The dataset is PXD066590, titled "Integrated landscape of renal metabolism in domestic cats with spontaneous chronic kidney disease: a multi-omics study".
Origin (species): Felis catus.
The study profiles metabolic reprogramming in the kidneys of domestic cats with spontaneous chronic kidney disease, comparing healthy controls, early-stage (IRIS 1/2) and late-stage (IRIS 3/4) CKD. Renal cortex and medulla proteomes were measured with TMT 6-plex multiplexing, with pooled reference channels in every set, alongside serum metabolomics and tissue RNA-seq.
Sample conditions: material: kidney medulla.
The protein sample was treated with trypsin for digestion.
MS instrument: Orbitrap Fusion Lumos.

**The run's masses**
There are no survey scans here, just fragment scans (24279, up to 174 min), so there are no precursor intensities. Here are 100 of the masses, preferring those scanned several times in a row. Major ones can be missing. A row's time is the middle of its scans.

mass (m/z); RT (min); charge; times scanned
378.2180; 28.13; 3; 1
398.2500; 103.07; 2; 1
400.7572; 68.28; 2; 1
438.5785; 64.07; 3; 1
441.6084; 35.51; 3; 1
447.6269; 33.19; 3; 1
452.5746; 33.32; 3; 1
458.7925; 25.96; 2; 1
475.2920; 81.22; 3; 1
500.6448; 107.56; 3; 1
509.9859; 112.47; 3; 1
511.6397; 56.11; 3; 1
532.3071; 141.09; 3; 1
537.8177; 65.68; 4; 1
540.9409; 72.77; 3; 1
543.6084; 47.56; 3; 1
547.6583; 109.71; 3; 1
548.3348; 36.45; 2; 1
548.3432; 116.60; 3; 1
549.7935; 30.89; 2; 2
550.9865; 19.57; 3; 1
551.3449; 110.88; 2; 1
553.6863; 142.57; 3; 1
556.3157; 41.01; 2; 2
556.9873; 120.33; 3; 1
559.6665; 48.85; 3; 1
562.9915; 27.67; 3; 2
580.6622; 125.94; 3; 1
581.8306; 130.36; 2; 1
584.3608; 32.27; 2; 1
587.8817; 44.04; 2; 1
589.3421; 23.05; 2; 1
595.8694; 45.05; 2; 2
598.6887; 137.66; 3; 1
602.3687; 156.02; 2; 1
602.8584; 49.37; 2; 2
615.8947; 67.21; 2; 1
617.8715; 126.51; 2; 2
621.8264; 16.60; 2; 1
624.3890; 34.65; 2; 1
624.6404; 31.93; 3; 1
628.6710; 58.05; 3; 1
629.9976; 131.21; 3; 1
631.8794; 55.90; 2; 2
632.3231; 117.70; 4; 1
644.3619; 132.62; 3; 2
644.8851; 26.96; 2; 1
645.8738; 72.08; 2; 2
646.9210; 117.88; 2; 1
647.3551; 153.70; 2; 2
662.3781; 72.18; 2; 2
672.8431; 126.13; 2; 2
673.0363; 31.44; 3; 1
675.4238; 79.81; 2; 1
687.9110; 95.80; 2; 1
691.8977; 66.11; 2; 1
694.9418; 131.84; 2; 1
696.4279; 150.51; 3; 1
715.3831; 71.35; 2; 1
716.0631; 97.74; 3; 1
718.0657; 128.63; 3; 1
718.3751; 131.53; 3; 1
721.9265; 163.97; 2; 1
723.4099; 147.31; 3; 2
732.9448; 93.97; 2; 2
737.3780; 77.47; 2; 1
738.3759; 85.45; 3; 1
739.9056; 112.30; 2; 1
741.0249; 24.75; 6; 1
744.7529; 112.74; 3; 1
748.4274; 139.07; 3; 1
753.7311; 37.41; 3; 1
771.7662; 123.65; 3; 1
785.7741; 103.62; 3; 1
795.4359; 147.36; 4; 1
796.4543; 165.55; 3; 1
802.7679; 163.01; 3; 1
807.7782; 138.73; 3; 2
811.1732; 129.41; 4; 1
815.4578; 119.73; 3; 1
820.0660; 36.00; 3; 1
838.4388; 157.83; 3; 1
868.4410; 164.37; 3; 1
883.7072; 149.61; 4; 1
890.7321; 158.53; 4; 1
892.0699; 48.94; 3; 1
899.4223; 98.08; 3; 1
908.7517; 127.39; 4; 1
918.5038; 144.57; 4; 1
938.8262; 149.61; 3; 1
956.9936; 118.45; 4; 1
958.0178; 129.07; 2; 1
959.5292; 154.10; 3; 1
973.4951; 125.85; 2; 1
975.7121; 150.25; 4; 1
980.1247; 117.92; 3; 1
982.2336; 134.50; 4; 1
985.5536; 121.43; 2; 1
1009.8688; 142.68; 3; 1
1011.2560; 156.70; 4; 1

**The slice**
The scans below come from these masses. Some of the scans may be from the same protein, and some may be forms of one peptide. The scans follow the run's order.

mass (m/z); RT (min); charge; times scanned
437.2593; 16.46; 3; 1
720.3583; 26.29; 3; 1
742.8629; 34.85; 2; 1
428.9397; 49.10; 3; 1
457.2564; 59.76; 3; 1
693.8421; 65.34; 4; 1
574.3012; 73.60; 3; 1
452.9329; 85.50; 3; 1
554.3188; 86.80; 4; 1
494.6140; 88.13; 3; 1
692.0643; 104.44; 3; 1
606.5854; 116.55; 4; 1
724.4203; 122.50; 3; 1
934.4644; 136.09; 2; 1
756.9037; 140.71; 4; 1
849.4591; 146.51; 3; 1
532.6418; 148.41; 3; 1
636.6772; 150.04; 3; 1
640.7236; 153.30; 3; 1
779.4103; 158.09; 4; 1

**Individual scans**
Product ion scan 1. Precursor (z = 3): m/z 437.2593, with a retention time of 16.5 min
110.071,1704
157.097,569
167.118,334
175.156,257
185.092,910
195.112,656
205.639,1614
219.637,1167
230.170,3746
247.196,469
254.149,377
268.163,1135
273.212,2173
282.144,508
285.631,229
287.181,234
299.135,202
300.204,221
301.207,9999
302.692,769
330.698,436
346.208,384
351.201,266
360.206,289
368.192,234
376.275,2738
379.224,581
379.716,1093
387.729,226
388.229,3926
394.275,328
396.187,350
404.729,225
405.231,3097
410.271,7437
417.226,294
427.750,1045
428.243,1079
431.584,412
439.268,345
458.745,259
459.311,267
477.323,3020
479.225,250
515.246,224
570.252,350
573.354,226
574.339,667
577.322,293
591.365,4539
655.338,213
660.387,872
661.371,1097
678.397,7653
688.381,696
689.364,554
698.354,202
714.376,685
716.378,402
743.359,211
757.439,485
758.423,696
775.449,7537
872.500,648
Likeliest peptide: none found

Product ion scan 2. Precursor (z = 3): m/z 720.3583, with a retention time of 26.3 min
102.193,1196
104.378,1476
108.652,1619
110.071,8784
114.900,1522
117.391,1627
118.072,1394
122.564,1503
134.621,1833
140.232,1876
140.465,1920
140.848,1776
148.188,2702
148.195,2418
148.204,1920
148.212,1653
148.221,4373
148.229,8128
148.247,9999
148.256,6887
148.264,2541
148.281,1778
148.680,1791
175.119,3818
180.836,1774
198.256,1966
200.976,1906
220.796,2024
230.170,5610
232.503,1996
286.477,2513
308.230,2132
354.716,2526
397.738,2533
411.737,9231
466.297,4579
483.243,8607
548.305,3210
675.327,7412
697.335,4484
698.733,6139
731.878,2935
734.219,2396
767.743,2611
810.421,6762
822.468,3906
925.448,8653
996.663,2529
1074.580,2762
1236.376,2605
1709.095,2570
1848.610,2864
Likeliest peptide: (+229.16)-VHLENMGSHDIVDGNHR
Est. probability: 99%
Not ruled out: none found
Assignments:
mz,ion
110.071,imm H
175.119,y1
230.170,cleaved tag
354.716,b4²⁺
411.737,b5²⁺
466.297,b2
483.243,y4
675.327,b10²⁺
697.335,y6
810.421,y7
822.468,b5
925.448,y8

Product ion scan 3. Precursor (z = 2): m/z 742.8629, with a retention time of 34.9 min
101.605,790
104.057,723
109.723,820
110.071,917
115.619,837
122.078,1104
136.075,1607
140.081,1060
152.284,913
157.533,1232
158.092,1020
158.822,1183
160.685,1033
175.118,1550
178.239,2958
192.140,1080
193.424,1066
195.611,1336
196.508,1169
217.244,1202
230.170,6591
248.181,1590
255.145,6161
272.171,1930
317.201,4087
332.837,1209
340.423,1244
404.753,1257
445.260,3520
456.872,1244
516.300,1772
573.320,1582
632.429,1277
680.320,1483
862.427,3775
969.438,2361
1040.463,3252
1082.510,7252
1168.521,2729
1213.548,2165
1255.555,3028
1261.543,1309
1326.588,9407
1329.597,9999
Likeliest peptide: (+229.16)-SQAGMTGYGMPR
Est. probability: 99%
Not ruled out: none found
Assignments:
mz,ion
136.075,imm Y
158.092,y1-NH3
175.118,y1
230.170,cleaved tag
255.145,y2-NH3
272.171,y2
317.201,b1
445.260,b2
516.300,b3
573.320,b4
680.320,y6
862.427,b7
1040.463,y10
1082.510,b9
1168.521,y11
1213.548,b10

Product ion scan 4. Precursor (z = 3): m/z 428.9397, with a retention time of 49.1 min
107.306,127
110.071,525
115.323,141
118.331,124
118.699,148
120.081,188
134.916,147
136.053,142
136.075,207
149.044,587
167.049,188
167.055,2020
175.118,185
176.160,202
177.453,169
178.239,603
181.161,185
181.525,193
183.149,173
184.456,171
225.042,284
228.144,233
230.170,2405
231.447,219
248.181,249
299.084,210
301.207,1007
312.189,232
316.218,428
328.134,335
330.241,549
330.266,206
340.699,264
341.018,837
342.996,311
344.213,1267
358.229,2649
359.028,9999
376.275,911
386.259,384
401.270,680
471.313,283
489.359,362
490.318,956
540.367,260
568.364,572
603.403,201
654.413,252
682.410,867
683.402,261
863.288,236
Likeliest peptide: (+229.16)-GAPLNINK(+229.16)
Est. probability: 85%
Not ruled out: none found
Assignments:
mz,ion
230.170,cleaved tag
358.229,b2
376.275,y1
490.318,y2
540.367,a4
568.364,b4
603.403,y3
654.413,a5
682.410,b5

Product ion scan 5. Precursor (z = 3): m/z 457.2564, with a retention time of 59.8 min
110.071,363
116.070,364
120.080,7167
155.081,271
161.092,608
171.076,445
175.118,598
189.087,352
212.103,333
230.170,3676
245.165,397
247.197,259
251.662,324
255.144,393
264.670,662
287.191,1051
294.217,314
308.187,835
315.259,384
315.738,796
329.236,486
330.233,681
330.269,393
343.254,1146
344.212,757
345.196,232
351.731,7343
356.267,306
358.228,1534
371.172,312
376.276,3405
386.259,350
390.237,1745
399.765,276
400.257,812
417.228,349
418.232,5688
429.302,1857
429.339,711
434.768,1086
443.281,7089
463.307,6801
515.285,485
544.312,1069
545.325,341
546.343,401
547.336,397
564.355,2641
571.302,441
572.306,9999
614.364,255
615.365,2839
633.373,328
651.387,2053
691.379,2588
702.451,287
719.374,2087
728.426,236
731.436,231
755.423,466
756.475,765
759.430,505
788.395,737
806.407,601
Likeliest peptide: (+229.16)-GMPGFSTSK(+229.16)
Est. probability: 99%
Not ruled out: none found
Assignments:
mz,ion
120.080,imm F
155.081,int PG
161.092,int ST-CO
171.076,int ST-H2O
189.087,int ST
230.170,cleaved tag
287.191,b1
376.276,y1
390.237,a2
418.232,b2
463.307,y2
515.285,b3
544.312,a4
546.343,y3-H2O
564.355,y3
572.306,b4
633.373,y4-H2O
651.387,y4
691.379,a5
719.374,b5
788.395,b6-H2O
806.407,b6

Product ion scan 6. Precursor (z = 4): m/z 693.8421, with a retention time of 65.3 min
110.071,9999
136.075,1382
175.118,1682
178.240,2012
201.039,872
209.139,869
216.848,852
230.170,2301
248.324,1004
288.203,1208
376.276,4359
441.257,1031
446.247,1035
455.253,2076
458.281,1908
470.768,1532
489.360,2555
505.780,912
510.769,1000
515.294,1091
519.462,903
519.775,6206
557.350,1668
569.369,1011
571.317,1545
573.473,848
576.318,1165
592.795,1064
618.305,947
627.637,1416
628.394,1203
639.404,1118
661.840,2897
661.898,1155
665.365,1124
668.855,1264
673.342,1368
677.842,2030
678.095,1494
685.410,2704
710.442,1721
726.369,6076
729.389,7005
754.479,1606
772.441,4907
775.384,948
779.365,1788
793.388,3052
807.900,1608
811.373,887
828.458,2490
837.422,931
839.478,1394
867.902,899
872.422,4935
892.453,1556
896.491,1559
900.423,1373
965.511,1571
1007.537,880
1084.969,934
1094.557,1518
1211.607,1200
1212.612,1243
Likeliest peptide: (+229.16)-EVVAGSHELGQDYEHVTM(+15.99)LQER
Est. probability: 99%
Not ruled out: none found
Assignments:
mz,ion
110.071,imm H
136.075,imm Y
175.118,y1
230.170,cleaved tag
446.247,b7-H2O²⁺
455.253,b7²⁺
458.281,b2
510.769,b8-H2O²⁺
519.775,b8²⁺
557.350,b3
576.318,b9²⁺
627.637,b15³⁺
668.855,b11²⁺
677.842,precursor-CH4SO⁴⁺
678.095,precursor-CH4SO⁴⁺ M+1
685.410,b5
726.369,b12²⁺
729.389,y6-CH4SO
772.441,b6
775.384,y6-H2O
779.365,y13-CH4SO²⁺
793.388,y6
807.900,b13²⁺
811.373,y13²⁺
828.458,y7-CH4SO
867.902,y14²⁺
872.422,b14²⁺
892.453,y7
965.511,y8-CH4SO
1094.557,y9-CH4SO

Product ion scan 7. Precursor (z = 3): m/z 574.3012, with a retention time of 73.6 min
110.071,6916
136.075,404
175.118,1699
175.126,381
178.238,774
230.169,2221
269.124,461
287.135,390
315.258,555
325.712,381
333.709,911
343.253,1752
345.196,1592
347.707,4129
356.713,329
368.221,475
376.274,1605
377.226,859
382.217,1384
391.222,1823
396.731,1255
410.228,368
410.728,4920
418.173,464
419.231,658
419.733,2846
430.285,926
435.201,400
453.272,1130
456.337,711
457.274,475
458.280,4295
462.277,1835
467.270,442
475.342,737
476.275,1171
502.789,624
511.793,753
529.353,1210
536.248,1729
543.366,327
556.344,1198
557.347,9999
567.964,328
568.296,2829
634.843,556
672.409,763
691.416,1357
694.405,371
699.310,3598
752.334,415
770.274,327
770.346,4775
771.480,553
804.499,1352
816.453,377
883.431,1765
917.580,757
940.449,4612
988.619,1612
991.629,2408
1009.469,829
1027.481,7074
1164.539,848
Likeliest peptide: (+229.16)-DIVHSGLAYTMER
Est. probability: 99%
Not ruled out: none found
Assignments:
mz,ion
110.071,imm H
136.075,imm Y
175.118,y1
230.169,cleaved tag
287.135,y2-NH3
345.196,b1
347.707,b4²⁺
382.217,b5-H2O²⁺
391.222,b5²⁺
410.728,b6-H2O²⁺
418.173,y3-NH3
419.733,b6²⁺
430.285,a2
435.201,y3
458.280,b2
467.270,b7-H2O²⁺
476.275,b7²⁺
502.789,b8-H2O²⁺
511.793,b8²⁺
529.353,a3
536.248,y4
557.347,b3
568.296,precursor-H2O³⁺
634.843,b10-H2O²⁺
694.405,b4
699.310,y5
752.334,y6-H2O
770.346,y6
883.431,y7
940.449,y8
1009.469,y9-H2O
1027.481,y9
1164.539,y10

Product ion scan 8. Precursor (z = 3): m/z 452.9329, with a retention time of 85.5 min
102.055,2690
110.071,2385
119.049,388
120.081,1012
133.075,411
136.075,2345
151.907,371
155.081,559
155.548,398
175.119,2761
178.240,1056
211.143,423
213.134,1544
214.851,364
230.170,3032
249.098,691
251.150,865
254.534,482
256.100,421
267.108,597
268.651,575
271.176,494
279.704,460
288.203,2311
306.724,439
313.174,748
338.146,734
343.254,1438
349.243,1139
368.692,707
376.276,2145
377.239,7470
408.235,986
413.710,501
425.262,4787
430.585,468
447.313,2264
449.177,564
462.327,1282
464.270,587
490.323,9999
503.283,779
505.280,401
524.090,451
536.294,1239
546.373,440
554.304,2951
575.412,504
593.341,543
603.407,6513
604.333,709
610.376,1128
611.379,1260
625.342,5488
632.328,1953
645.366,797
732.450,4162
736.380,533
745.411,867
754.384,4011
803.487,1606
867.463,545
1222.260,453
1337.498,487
Likeliest peptide: (+229.16)-FLLEAEHLR
Est. probability: 99%
Not ruled out: none found
Assignments:
mz,ion
102.055,imm E
110.071,imm H
120.081,imm F
175.119,y1
213.134,y3²⁺
230.170,cleaved tag
249.098,int EH-H2O
251.150,int HL
267.108,int EH
268.651,y4-H2O²⁺
271.176,y2-NH3
288.203,y2
313.174,y5²⁺
338.146,int AEH
349.243,a1
368.692,y6-H2O²⁺
377.239,b1
408.235,y3-NH3
425.262,y3
462.327,a2
490.323,b2
536.294,y4-H2O
554.304,y4
575.412,a3
603.407,b3
625.342,y5
732.450,b4
736.380,y6-H2O
754.384,y6
803.487,b5
867.463,y7

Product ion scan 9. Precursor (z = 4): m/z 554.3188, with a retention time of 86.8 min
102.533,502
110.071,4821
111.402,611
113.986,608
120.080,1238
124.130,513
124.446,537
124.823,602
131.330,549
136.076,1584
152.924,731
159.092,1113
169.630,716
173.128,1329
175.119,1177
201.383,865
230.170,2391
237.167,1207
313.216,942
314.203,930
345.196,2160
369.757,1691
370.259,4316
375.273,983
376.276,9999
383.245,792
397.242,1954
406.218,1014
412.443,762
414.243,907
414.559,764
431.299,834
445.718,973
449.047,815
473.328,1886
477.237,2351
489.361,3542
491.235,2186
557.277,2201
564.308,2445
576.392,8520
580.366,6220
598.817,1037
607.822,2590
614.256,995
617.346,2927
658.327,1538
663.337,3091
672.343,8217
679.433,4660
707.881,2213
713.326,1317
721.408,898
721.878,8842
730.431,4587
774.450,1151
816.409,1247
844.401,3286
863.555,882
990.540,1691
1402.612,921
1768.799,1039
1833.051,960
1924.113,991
Likeliest peptide: (+229.16)-TAASGIPYHSEVPVSLK(+229.16)
Est. probability: 99%
Not ruled out: none found
Assignments:
mz,ion
110.071,imm H
136.076,imm Y
230.170,cleaved tag
376.276,y1
397.242,int PVSL
489.361,y2
564.308,b9²⁺
576.392,y3
598.817,b10-H2O²⁺
607.822,b10²⁺
614.256,int PYHSE
617.346,b5
663.337,b11-H2O²⁺
672.343,b11²⁺
713.326,int PYHSEV
721.878,b12²⁺
730.431,b6
990.540,b8

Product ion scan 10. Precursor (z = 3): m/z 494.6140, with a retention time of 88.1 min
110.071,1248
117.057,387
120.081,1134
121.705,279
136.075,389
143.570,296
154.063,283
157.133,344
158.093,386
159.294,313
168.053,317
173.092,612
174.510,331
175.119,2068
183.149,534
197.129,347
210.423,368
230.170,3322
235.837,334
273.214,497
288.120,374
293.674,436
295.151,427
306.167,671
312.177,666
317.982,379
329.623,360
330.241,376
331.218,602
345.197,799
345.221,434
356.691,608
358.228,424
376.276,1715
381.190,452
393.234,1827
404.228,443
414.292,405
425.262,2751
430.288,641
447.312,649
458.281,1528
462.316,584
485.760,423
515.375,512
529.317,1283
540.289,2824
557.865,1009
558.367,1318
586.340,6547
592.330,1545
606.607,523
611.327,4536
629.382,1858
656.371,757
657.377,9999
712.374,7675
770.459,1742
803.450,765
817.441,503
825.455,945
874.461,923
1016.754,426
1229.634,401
Likeliest peptide: (+229.16)-DIAGALTADLHR
Est. probability: 99%
Not ruled out: none found
Assignments:
mz,ion
110.071,imm H
158.093,y1-NH3
173.092,int TA
175.119,y1
230.170,cleaved tag
288.120,int TAD
295.151,y2-NH3
306.167,y5²⁺
312.177,y2
345.197,b1
356.691,y6²⁺
404.228,y7-H2O²⁺
425.262,y3
430.288,a2
458.281,b2
529.317,b3
540.289,y4
586.340,b4
611.327,y5
629.382,a5
657.377,b5
712.374,y6
770.459,b6
825.455,y7

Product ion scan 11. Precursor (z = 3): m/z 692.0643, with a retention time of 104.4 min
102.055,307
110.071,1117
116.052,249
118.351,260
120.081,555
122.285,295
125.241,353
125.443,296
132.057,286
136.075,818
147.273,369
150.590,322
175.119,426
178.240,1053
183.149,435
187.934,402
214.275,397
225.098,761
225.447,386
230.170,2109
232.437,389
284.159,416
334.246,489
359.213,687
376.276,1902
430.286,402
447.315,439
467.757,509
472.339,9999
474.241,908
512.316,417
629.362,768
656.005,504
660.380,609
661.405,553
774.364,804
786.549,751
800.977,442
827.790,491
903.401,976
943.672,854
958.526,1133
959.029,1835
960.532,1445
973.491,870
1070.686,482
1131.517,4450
Likeliest peptide: (+229.16)-EDWNEIDPIK(+229.16)K(+229.16)
Est. probability: 99%
Not ruled out: none found
Assignments:
mz,ion
102.055,imm E
230.170,cleaved tag
359.213,b1
376.276,y1
472.339,y4²⁺
474.241,b2
774.364,b4
800.977,y9²⁺
903.401,b5
943.672,y4
1131.517,b7

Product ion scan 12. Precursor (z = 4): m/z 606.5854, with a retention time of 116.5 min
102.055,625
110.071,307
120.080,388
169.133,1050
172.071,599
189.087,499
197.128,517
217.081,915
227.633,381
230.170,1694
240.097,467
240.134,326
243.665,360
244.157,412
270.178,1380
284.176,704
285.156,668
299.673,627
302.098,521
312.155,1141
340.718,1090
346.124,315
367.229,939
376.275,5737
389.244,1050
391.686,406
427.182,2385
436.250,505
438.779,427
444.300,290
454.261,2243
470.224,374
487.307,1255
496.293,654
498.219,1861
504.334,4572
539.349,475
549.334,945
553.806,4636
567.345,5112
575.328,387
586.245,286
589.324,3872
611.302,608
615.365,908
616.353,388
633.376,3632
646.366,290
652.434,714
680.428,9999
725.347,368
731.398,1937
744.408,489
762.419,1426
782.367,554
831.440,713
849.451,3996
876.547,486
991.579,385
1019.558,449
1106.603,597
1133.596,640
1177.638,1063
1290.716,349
Likeliest peptide: (+229.16)-HSLLPVDDAINGLSEEQK(+229.16)
Est. probability: 99%
Not ruled out: none found
Assignments:
mz,ion
102.055,imm E
110.071,imm H
169.133,int PV-CO
172.071,int NG
189.087,int SE-CO
197.128,int PV
217.081,int SE
227.633,b2²⁺
230.170,cleaved tag
244.157,y2-NH3²⁺
284.176,b3²⁺
285.156,int ING
302.098,int DDA
312.155,int PVD
340.718,b4²⁺
346.124,int SEE
367.229,b1
376.275,y1
389.244,b5²⁺
427.182,int PVDD
436.250,b2-H2O
438.779,b6²⁺
454.261,b2
487.307,y2-NH3
496.293,b7²⁺
498.219,int PVDDA
504.334,y2
539.349,a3
549.334,b3-H2O
553.806,b8²⁺
567.345,b3
589.324,b9²⁺
611.302,int PVDDAI
615.365,y3-H2O
616.353,y3-NH3
633.376,y3
652.434,a4
680.428,b4
731.398,b12²⁺
744.408,y4-H2O
762.419,y4
831.440,y5-H2O
849.451,y5
876.547,b6
991.579,b7
1019.558,y7
1106.603,b8
1133.596,y8
1177.638,b9
1290.716,b10

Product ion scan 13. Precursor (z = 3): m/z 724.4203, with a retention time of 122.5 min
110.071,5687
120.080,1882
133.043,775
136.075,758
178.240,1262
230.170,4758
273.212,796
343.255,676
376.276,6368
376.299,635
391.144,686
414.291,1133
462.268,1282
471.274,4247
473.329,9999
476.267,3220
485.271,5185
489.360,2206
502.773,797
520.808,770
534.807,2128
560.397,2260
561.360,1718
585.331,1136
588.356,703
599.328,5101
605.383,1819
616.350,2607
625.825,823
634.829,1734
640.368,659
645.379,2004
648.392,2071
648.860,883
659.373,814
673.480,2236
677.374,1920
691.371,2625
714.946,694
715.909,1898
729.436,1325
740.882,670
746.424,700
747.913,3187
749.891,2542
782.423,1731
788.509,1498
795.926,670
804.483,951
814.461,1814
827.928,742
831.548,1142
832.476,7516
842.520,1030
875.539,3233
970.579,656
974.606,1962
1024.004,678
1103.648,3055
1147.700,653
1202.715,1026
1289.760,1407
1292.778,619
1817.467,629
Likeliest peptide: (+229.16)-LFASPSHVEVSDLAIK(+229.16)
Est. probability: 98%
Not ruled out: none found
Assignments:
mz,ion
110.071,imm H
120.080,imm F
230.170,cleaved tag
343.255,b1
376.276,y1
476.267,b7-H2O²⁺
485.271,b7²⁺
489.360,y2
534.807,b8²⁺
560.397,y3
561.360,b3
599.328,b9²⁺
648.392,b4
648.860,b10²⁺
673.480,y4
740.882,b12-H2O²⁺
749.891,b12²⁺
788.509,y5
804.483,a6
814.461,b6-H2O
832.476,b6
875.539,y6
974.606,y7
1103.648,y8
1202.715,y9

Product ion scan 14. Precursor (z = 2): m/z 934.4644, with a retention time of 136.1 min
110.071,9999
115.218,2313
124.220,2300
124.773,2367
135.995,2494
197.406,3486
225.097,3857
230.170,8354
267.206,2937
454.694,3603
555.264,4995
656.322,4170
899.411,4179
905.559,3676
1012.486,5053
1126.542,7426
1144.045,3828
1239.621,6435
Likeliest peptide: (+229.16)-AC(+57.02)YSSTLNLLHSLC(+57.02)
Est. probability: 90%
Not ruled out: none found
Assignments:
mz,ion
110.071,imm H
225.097,int HS
230.170,cleaved tag
899.411,b6
1012.486,b7
1126.542,b8
1239.621,b9

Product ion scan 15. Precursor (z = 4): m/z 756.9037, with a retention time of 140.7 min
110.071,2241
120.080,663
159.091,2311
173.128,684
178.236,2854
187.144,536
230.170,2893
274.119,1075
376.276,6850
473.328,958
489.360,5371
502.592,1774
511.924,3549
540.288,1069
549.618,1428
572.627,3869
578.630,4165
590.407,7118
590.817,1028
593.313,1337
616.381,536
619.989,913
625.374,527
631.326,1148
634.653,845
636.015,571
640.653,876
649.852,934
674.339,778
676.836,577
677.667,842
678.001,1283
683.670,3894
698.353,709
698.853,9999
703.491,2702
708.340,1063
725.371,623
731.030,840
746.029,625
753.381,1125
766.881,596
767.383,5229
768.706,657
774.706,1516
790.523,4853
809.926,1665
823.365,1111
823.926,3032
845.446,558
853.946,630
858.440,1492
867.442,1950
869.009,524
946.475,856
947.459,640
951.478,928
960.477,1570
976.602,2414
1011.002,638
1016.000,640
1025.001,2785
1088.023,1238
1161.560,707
Likeliest peptide: (+229.16)-FTDDDK(+229.16)TDHLSWEWSLTIK(+229.16)
Est. probability: 99%
Not ruled out: none found
Assignments:
mz,ion
110.071,imm H
120.080,imm F
159.091,imm W
230.170,cleaved tag
274.119,int SW
376.276,y1
489.360,y2
511.924,b9³⁺
549.618,b10³⁺
578.630,b11³⁺
590.407,y3
590.817,b6²⁺
593.313,b3
640.653,b12³⁺
683.670,b13³⁺
698.853,b8²⁺
703.491,y4
708.340,b4
767.383,b9²⁺
774.706,b15³⁺
790.523,y5
823.365,b5
823.926,b10²⁺
858.440,b11-H2O²⁺
867.442,b11²⁺
951.478,b12-H2O²⁺
960.477,b12²⁺
976.602,y6
1016.000,b13-H2O²⁺
1025.001,b13²⁺
1161.560,b15²⁺

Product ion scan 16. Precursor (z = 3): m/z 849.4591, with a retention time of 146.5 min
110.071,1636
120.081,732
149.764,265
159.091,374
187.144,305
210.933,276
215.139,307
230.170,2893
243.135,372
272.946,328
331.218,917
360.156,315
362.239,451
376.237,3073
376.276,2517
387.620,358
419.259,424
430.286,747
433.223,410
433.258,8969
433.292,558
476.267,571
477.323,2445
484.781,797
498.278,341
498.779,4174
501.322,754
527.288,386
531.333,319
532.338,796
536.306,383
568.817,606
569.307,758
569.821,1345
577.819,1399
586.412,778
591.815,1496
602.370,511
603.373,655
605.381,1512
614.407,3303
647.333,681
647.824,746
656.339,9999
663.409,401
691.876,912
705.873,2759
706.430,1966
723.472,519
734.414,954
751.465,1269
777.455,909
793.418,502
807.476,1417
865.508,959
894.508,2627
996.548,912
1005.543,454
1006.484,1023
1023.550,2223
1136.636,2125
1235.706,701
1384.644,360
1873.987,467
Likeliest peptide: (+229.16)-LTGLHNMWEVLESTTQTK(+229.16)
Est. probability: 99%
Not ruled out: none found
Assignments:
mz,ion
110.071,imm H
159.091,imm W
215.139,int LE-CO
230.170,cleaved tag
243.135,int LE
376.237,b5²⁺
376.276,y1
433.258,b6²⁺
477.323,y2
498.779,b7²⁺
501.322,b3
568.817,y8²⁺
586.412,a4
591.815,b8²⁺
605.381,y3
614.407,b4
647.333,b9-H2O²⁺
647.824,b9-NH3²⁺
656.339,b9²⁺
705.873,b10²⁺
706.430,y4
723.472,a5
751.465,b5
807.476,y5
865.508,b6
894.508,y6
996.548,b7
1005.543,y7-H2O
1023.550,y7
1136.636,y8
1235.706,y9

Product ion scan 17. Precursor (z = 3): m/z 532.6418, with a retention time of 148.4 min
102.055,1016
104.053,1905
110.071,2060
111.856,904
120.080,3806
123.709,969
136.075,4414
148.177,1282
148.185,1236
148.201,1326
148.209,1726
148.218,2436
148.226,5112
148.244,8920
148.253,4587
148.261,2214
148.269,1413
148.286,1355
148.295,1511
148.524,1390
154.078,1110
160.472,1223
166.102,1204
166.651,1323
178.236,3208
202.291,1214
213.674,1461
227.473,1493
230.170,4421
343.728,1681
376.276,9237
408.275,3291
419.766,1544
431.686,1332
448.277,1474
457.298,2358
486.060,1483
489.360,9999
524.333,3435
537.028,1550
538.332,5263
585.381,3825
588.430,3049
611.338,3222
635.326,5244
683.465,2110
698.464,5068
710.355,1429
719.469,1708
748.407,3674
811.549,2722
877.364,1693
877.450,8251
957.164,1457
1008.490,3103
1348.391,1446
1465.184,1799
Likeliest peptide: (+229.16)-FEELEMVLK(+229.16)
Est. probability: 99%
Not ruled out: none found
Assignments:
mz,ion
102.055,imm E
104.053,imm M
120.080,imm F
230.170,cleaved tag
376.276,y1
489.360,y2
588.430,y3
635.326,b3
719.469,y4
748.407,b4
877.450,b5
1008.490,b6

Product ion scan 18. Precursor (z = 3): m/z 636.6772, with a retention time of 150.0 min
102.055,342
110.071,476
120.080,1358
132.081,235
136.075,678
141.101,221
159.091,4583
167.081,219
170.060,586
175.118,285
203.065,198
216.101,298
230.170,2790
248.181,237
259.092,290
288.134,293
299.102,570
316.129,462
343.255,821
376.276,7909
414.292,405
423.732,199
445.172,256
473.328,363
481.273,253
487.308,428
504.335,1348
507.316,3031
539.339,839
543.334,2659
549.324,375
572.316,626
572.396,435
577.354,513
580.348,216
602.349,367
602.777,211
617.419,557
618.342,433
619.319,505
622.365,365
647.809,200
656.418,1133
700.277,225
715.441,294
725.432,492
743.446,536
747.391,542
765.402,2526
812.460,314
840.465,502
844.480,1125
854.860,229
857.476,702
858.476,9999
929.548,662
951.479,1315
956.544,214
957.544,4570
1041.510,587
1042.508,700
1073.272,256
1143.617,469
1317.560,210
Likeliest peptide: (+229.16)-LAEISDVWEEMK(+229.16)
Est. probability: 99%
Not ruled out: none found
Assignments:
mz,ion
102.055,imm E
159.091,imm W
203.065,int SD
230.170,cleaved tag
259.092,int EE
288.134,int WE-CO
316.129,int WE
343.255,b1
376.276,y1
414.292,b2
445.172,int WEE
507.316,y2
543.334,b3
618.342,y3-H2O
656.418,b4
725.432,b5-H2O
743.446,b5
747.391,y4-H2O
765.402,y4
840.465,b6-H2O
858.476,b6
929.548,a7
951.479,y5
957.544,b7
1143.617,b8

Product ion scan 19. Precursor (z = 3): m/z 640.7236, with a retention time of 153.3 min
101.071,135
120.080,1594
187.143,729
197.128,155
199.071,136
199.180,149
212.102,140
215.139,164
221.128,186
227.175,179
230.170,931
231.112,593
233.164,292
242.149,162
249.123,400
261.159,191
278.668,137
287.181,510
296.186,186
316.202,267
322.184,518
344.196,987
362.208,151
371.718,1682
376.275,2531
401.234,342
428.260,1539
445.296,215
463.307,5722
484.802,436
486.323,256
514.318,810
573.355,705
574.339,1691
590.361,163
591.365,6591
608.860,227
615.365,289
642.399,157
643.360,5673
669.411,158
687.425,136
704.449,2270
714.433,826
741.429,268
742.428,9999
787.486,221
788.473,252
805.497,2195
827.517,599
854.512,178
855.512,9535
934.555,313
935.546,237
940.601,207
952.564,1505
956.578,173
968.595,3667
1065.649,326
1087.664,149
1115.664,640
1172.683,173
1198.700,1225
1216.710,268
Likeliest peptide: (+229.16)-GNLEVLLFTIQSK(+229.16)
Est. probability: 99%
Not ruled out: none found
Assignments:
mz,ion
101.071,imm Q
120.080,imm F
187.143,int TI-CO
197.128,int TI-H2O
199.180,int LL-CO
215.139,int TI
221.128,int FT-CO
227.175,int LL
230.170,cleaved tag
231.112,int FT-H2O
233.164,int LF-CO
242.149,int IQ
249.123,int FT
261.159,int LF
287.181,y3-H2O²⁺
296.186,y3²⁺
344.196,int LFT-H2O
362.208,int LFT
376.275,y1
401.234,b2
445.296,y2-H2O
463.307,y2
486.323,a3
514.318,b3
573.355,y3-H2O
574.339,y3-NH3
591.365,y3
615.365,a4
643.360,b4
687.425,y4-NH3
704.449,y4
714.433,a5
742.428,b5
787.486,y5-H2O
788.473,y5-NH3
805.497,y5
827.517,a6
855.512,b6
934.555,y6-H2O
935.546,y6-NH3
940.601,a7
952.564,y6
968.595,b7
1065.649,y7
1087.664,a8
1115.664,b8
1198.700,b9-H2O
1216.710,b9

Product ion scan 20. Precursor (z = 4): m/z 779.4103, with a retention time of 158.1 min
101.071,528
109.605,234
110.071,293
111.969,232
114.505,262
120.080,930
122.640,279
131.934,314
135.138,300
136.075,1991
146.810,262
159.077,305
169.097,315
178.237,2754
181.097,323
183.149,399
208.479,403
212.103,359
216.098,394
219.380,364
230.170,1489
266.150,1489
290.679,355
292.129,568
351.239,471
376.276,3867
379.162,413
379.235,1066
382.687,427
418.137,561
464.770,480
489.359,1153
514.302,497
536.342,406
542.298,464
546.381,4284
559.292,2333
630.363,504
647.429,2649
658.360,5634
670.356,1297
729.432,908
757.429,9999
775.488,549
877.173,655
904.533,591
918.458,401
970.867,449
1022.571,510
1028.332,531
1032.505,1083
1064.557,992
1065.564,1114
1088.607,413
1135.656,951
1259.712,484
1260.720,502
Likeliest peptide: (+229.16)-AEEVVPPALYQFSQYVC(+57.02)EQTGLK(+229.16)
Est. probability: 99%
Not ruled out: none found
Assignments:
mz,ion
101.071,imm Q
120.080,imm F
136.075,imm Y
159.077,int TG
169.097,int PA
216.098,int SQ
230.170,cleaved tag
266.150,int PPA
292.129,int YQ
376.276,y1
379.162,int SQY
379.235,int PPAL
418.137,int C(+57.02)EQ
489.359,y2
542.298,int PPALY
546.381,y3
559.292,b3
630.363,a4
647.429,y4
658.360,b4
670.356,int PPALYQ
729.432,a5
757.429,b5
775.488,y5
904.533,y6
1022.571,b8
1064.557,y7
1065.564,y7 M+1
1135.656,b9

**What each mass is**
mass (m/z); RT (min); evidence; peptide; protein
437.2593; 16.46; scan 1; not assigned; -
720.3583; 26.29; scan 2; (+229.16)-VHLENMGSHDIVDGNHR; SPTBN1
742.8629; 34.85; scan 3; (+229.16)-SQAGMTGYGMPR; TAGLN2
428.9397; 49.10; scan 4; (+229.16)-GAPLNINK(+229.16); TBC1D5
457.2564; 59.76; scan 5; (+229.16)-GMPGFSTSK(+229.16); IVD
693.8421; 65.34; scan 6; (+229.16)-EVVAGSHELGQDYEHVTM(+15.99)LQER; SPTBN1
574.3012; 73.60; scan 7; (+229.16)-DIVHSGLAYTMER; GLUD1
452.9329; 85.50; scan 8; (+229.16)-FLLEAEHLR; SLC3A1
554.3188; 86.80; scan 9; (+229.16)-TAASGIPYHSEVPVSLK(+229.16); SPTBN1
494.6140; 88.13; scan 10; (+229.16)-DIAGALTADLHR; ALDH3A1
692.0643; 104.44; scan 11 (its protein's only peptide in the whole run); (+229.16)-EDWNEIDPIK(+229.16)K(+229.16); GALNT2 (rests on one peptide)
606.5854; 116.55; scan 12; (+229.16)-HSLLPVDDAINGLSEEQK(+229.16); IVD
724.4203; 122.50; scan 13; (+229.16)-LFASPSHVEVSDLAIK(+229.16); SLCO4A1
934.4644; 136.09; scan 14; (+229.16)-AC(+57.02)YSSTLNLLHSLC(+57.02); SLC3A1
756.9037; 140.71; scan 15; (+229.16)-FTDDDK(+229.16)TDHLSWEWSLTIK(+229.16); ARHGDIA
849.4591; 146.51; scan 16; (+229.16)-LTGLHNMWEVLESTTQTK(+229.16); SPTBN1
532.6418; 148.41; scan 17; (+229.16)-FEELEMVLK(+229.16); KTN1
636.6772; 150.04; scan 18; (+229.16)-LAEISDVWEEMK(+229.16); SPTBN1
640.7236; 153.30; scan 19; (+229.16)-GNLEVLLFTIQSK(+229.16); SPTBN1
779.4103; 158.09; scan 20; (+229.16)-AEEVVPPALYQFSQYVC(+57.02)EQTGLK(+229.16); MICOS complex subunit MIC13 (A0ABI7ZTI4)

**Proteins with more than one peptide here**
- Scans 2, 6, 9, 16, 18 and 19: 6 peptides of Spectrin beta chain (SPTBN1, A0ABI7VRP5). These scans cover residues 115-131, 347-359, 1024-1035, 1342-1359, 1705-1726 and 2229-2245 of its 2351 residues.
- Scans 5 and 12: 2 peptides of Isovaleryl-CoA dehydrogenase, mitochondrial (IVD, A0ABI7Y7Z3). These scans cover residues 36-53 and 236-244 of its 429 residues.
- Scans 8 and 14: 2 peptides of Glycosyl hydrolase family 13 catalytic domain-containing protein (SLC3A1, A0ABI7XXP2). These scans cover residues 314-322 and 668-681 of its 681 residues.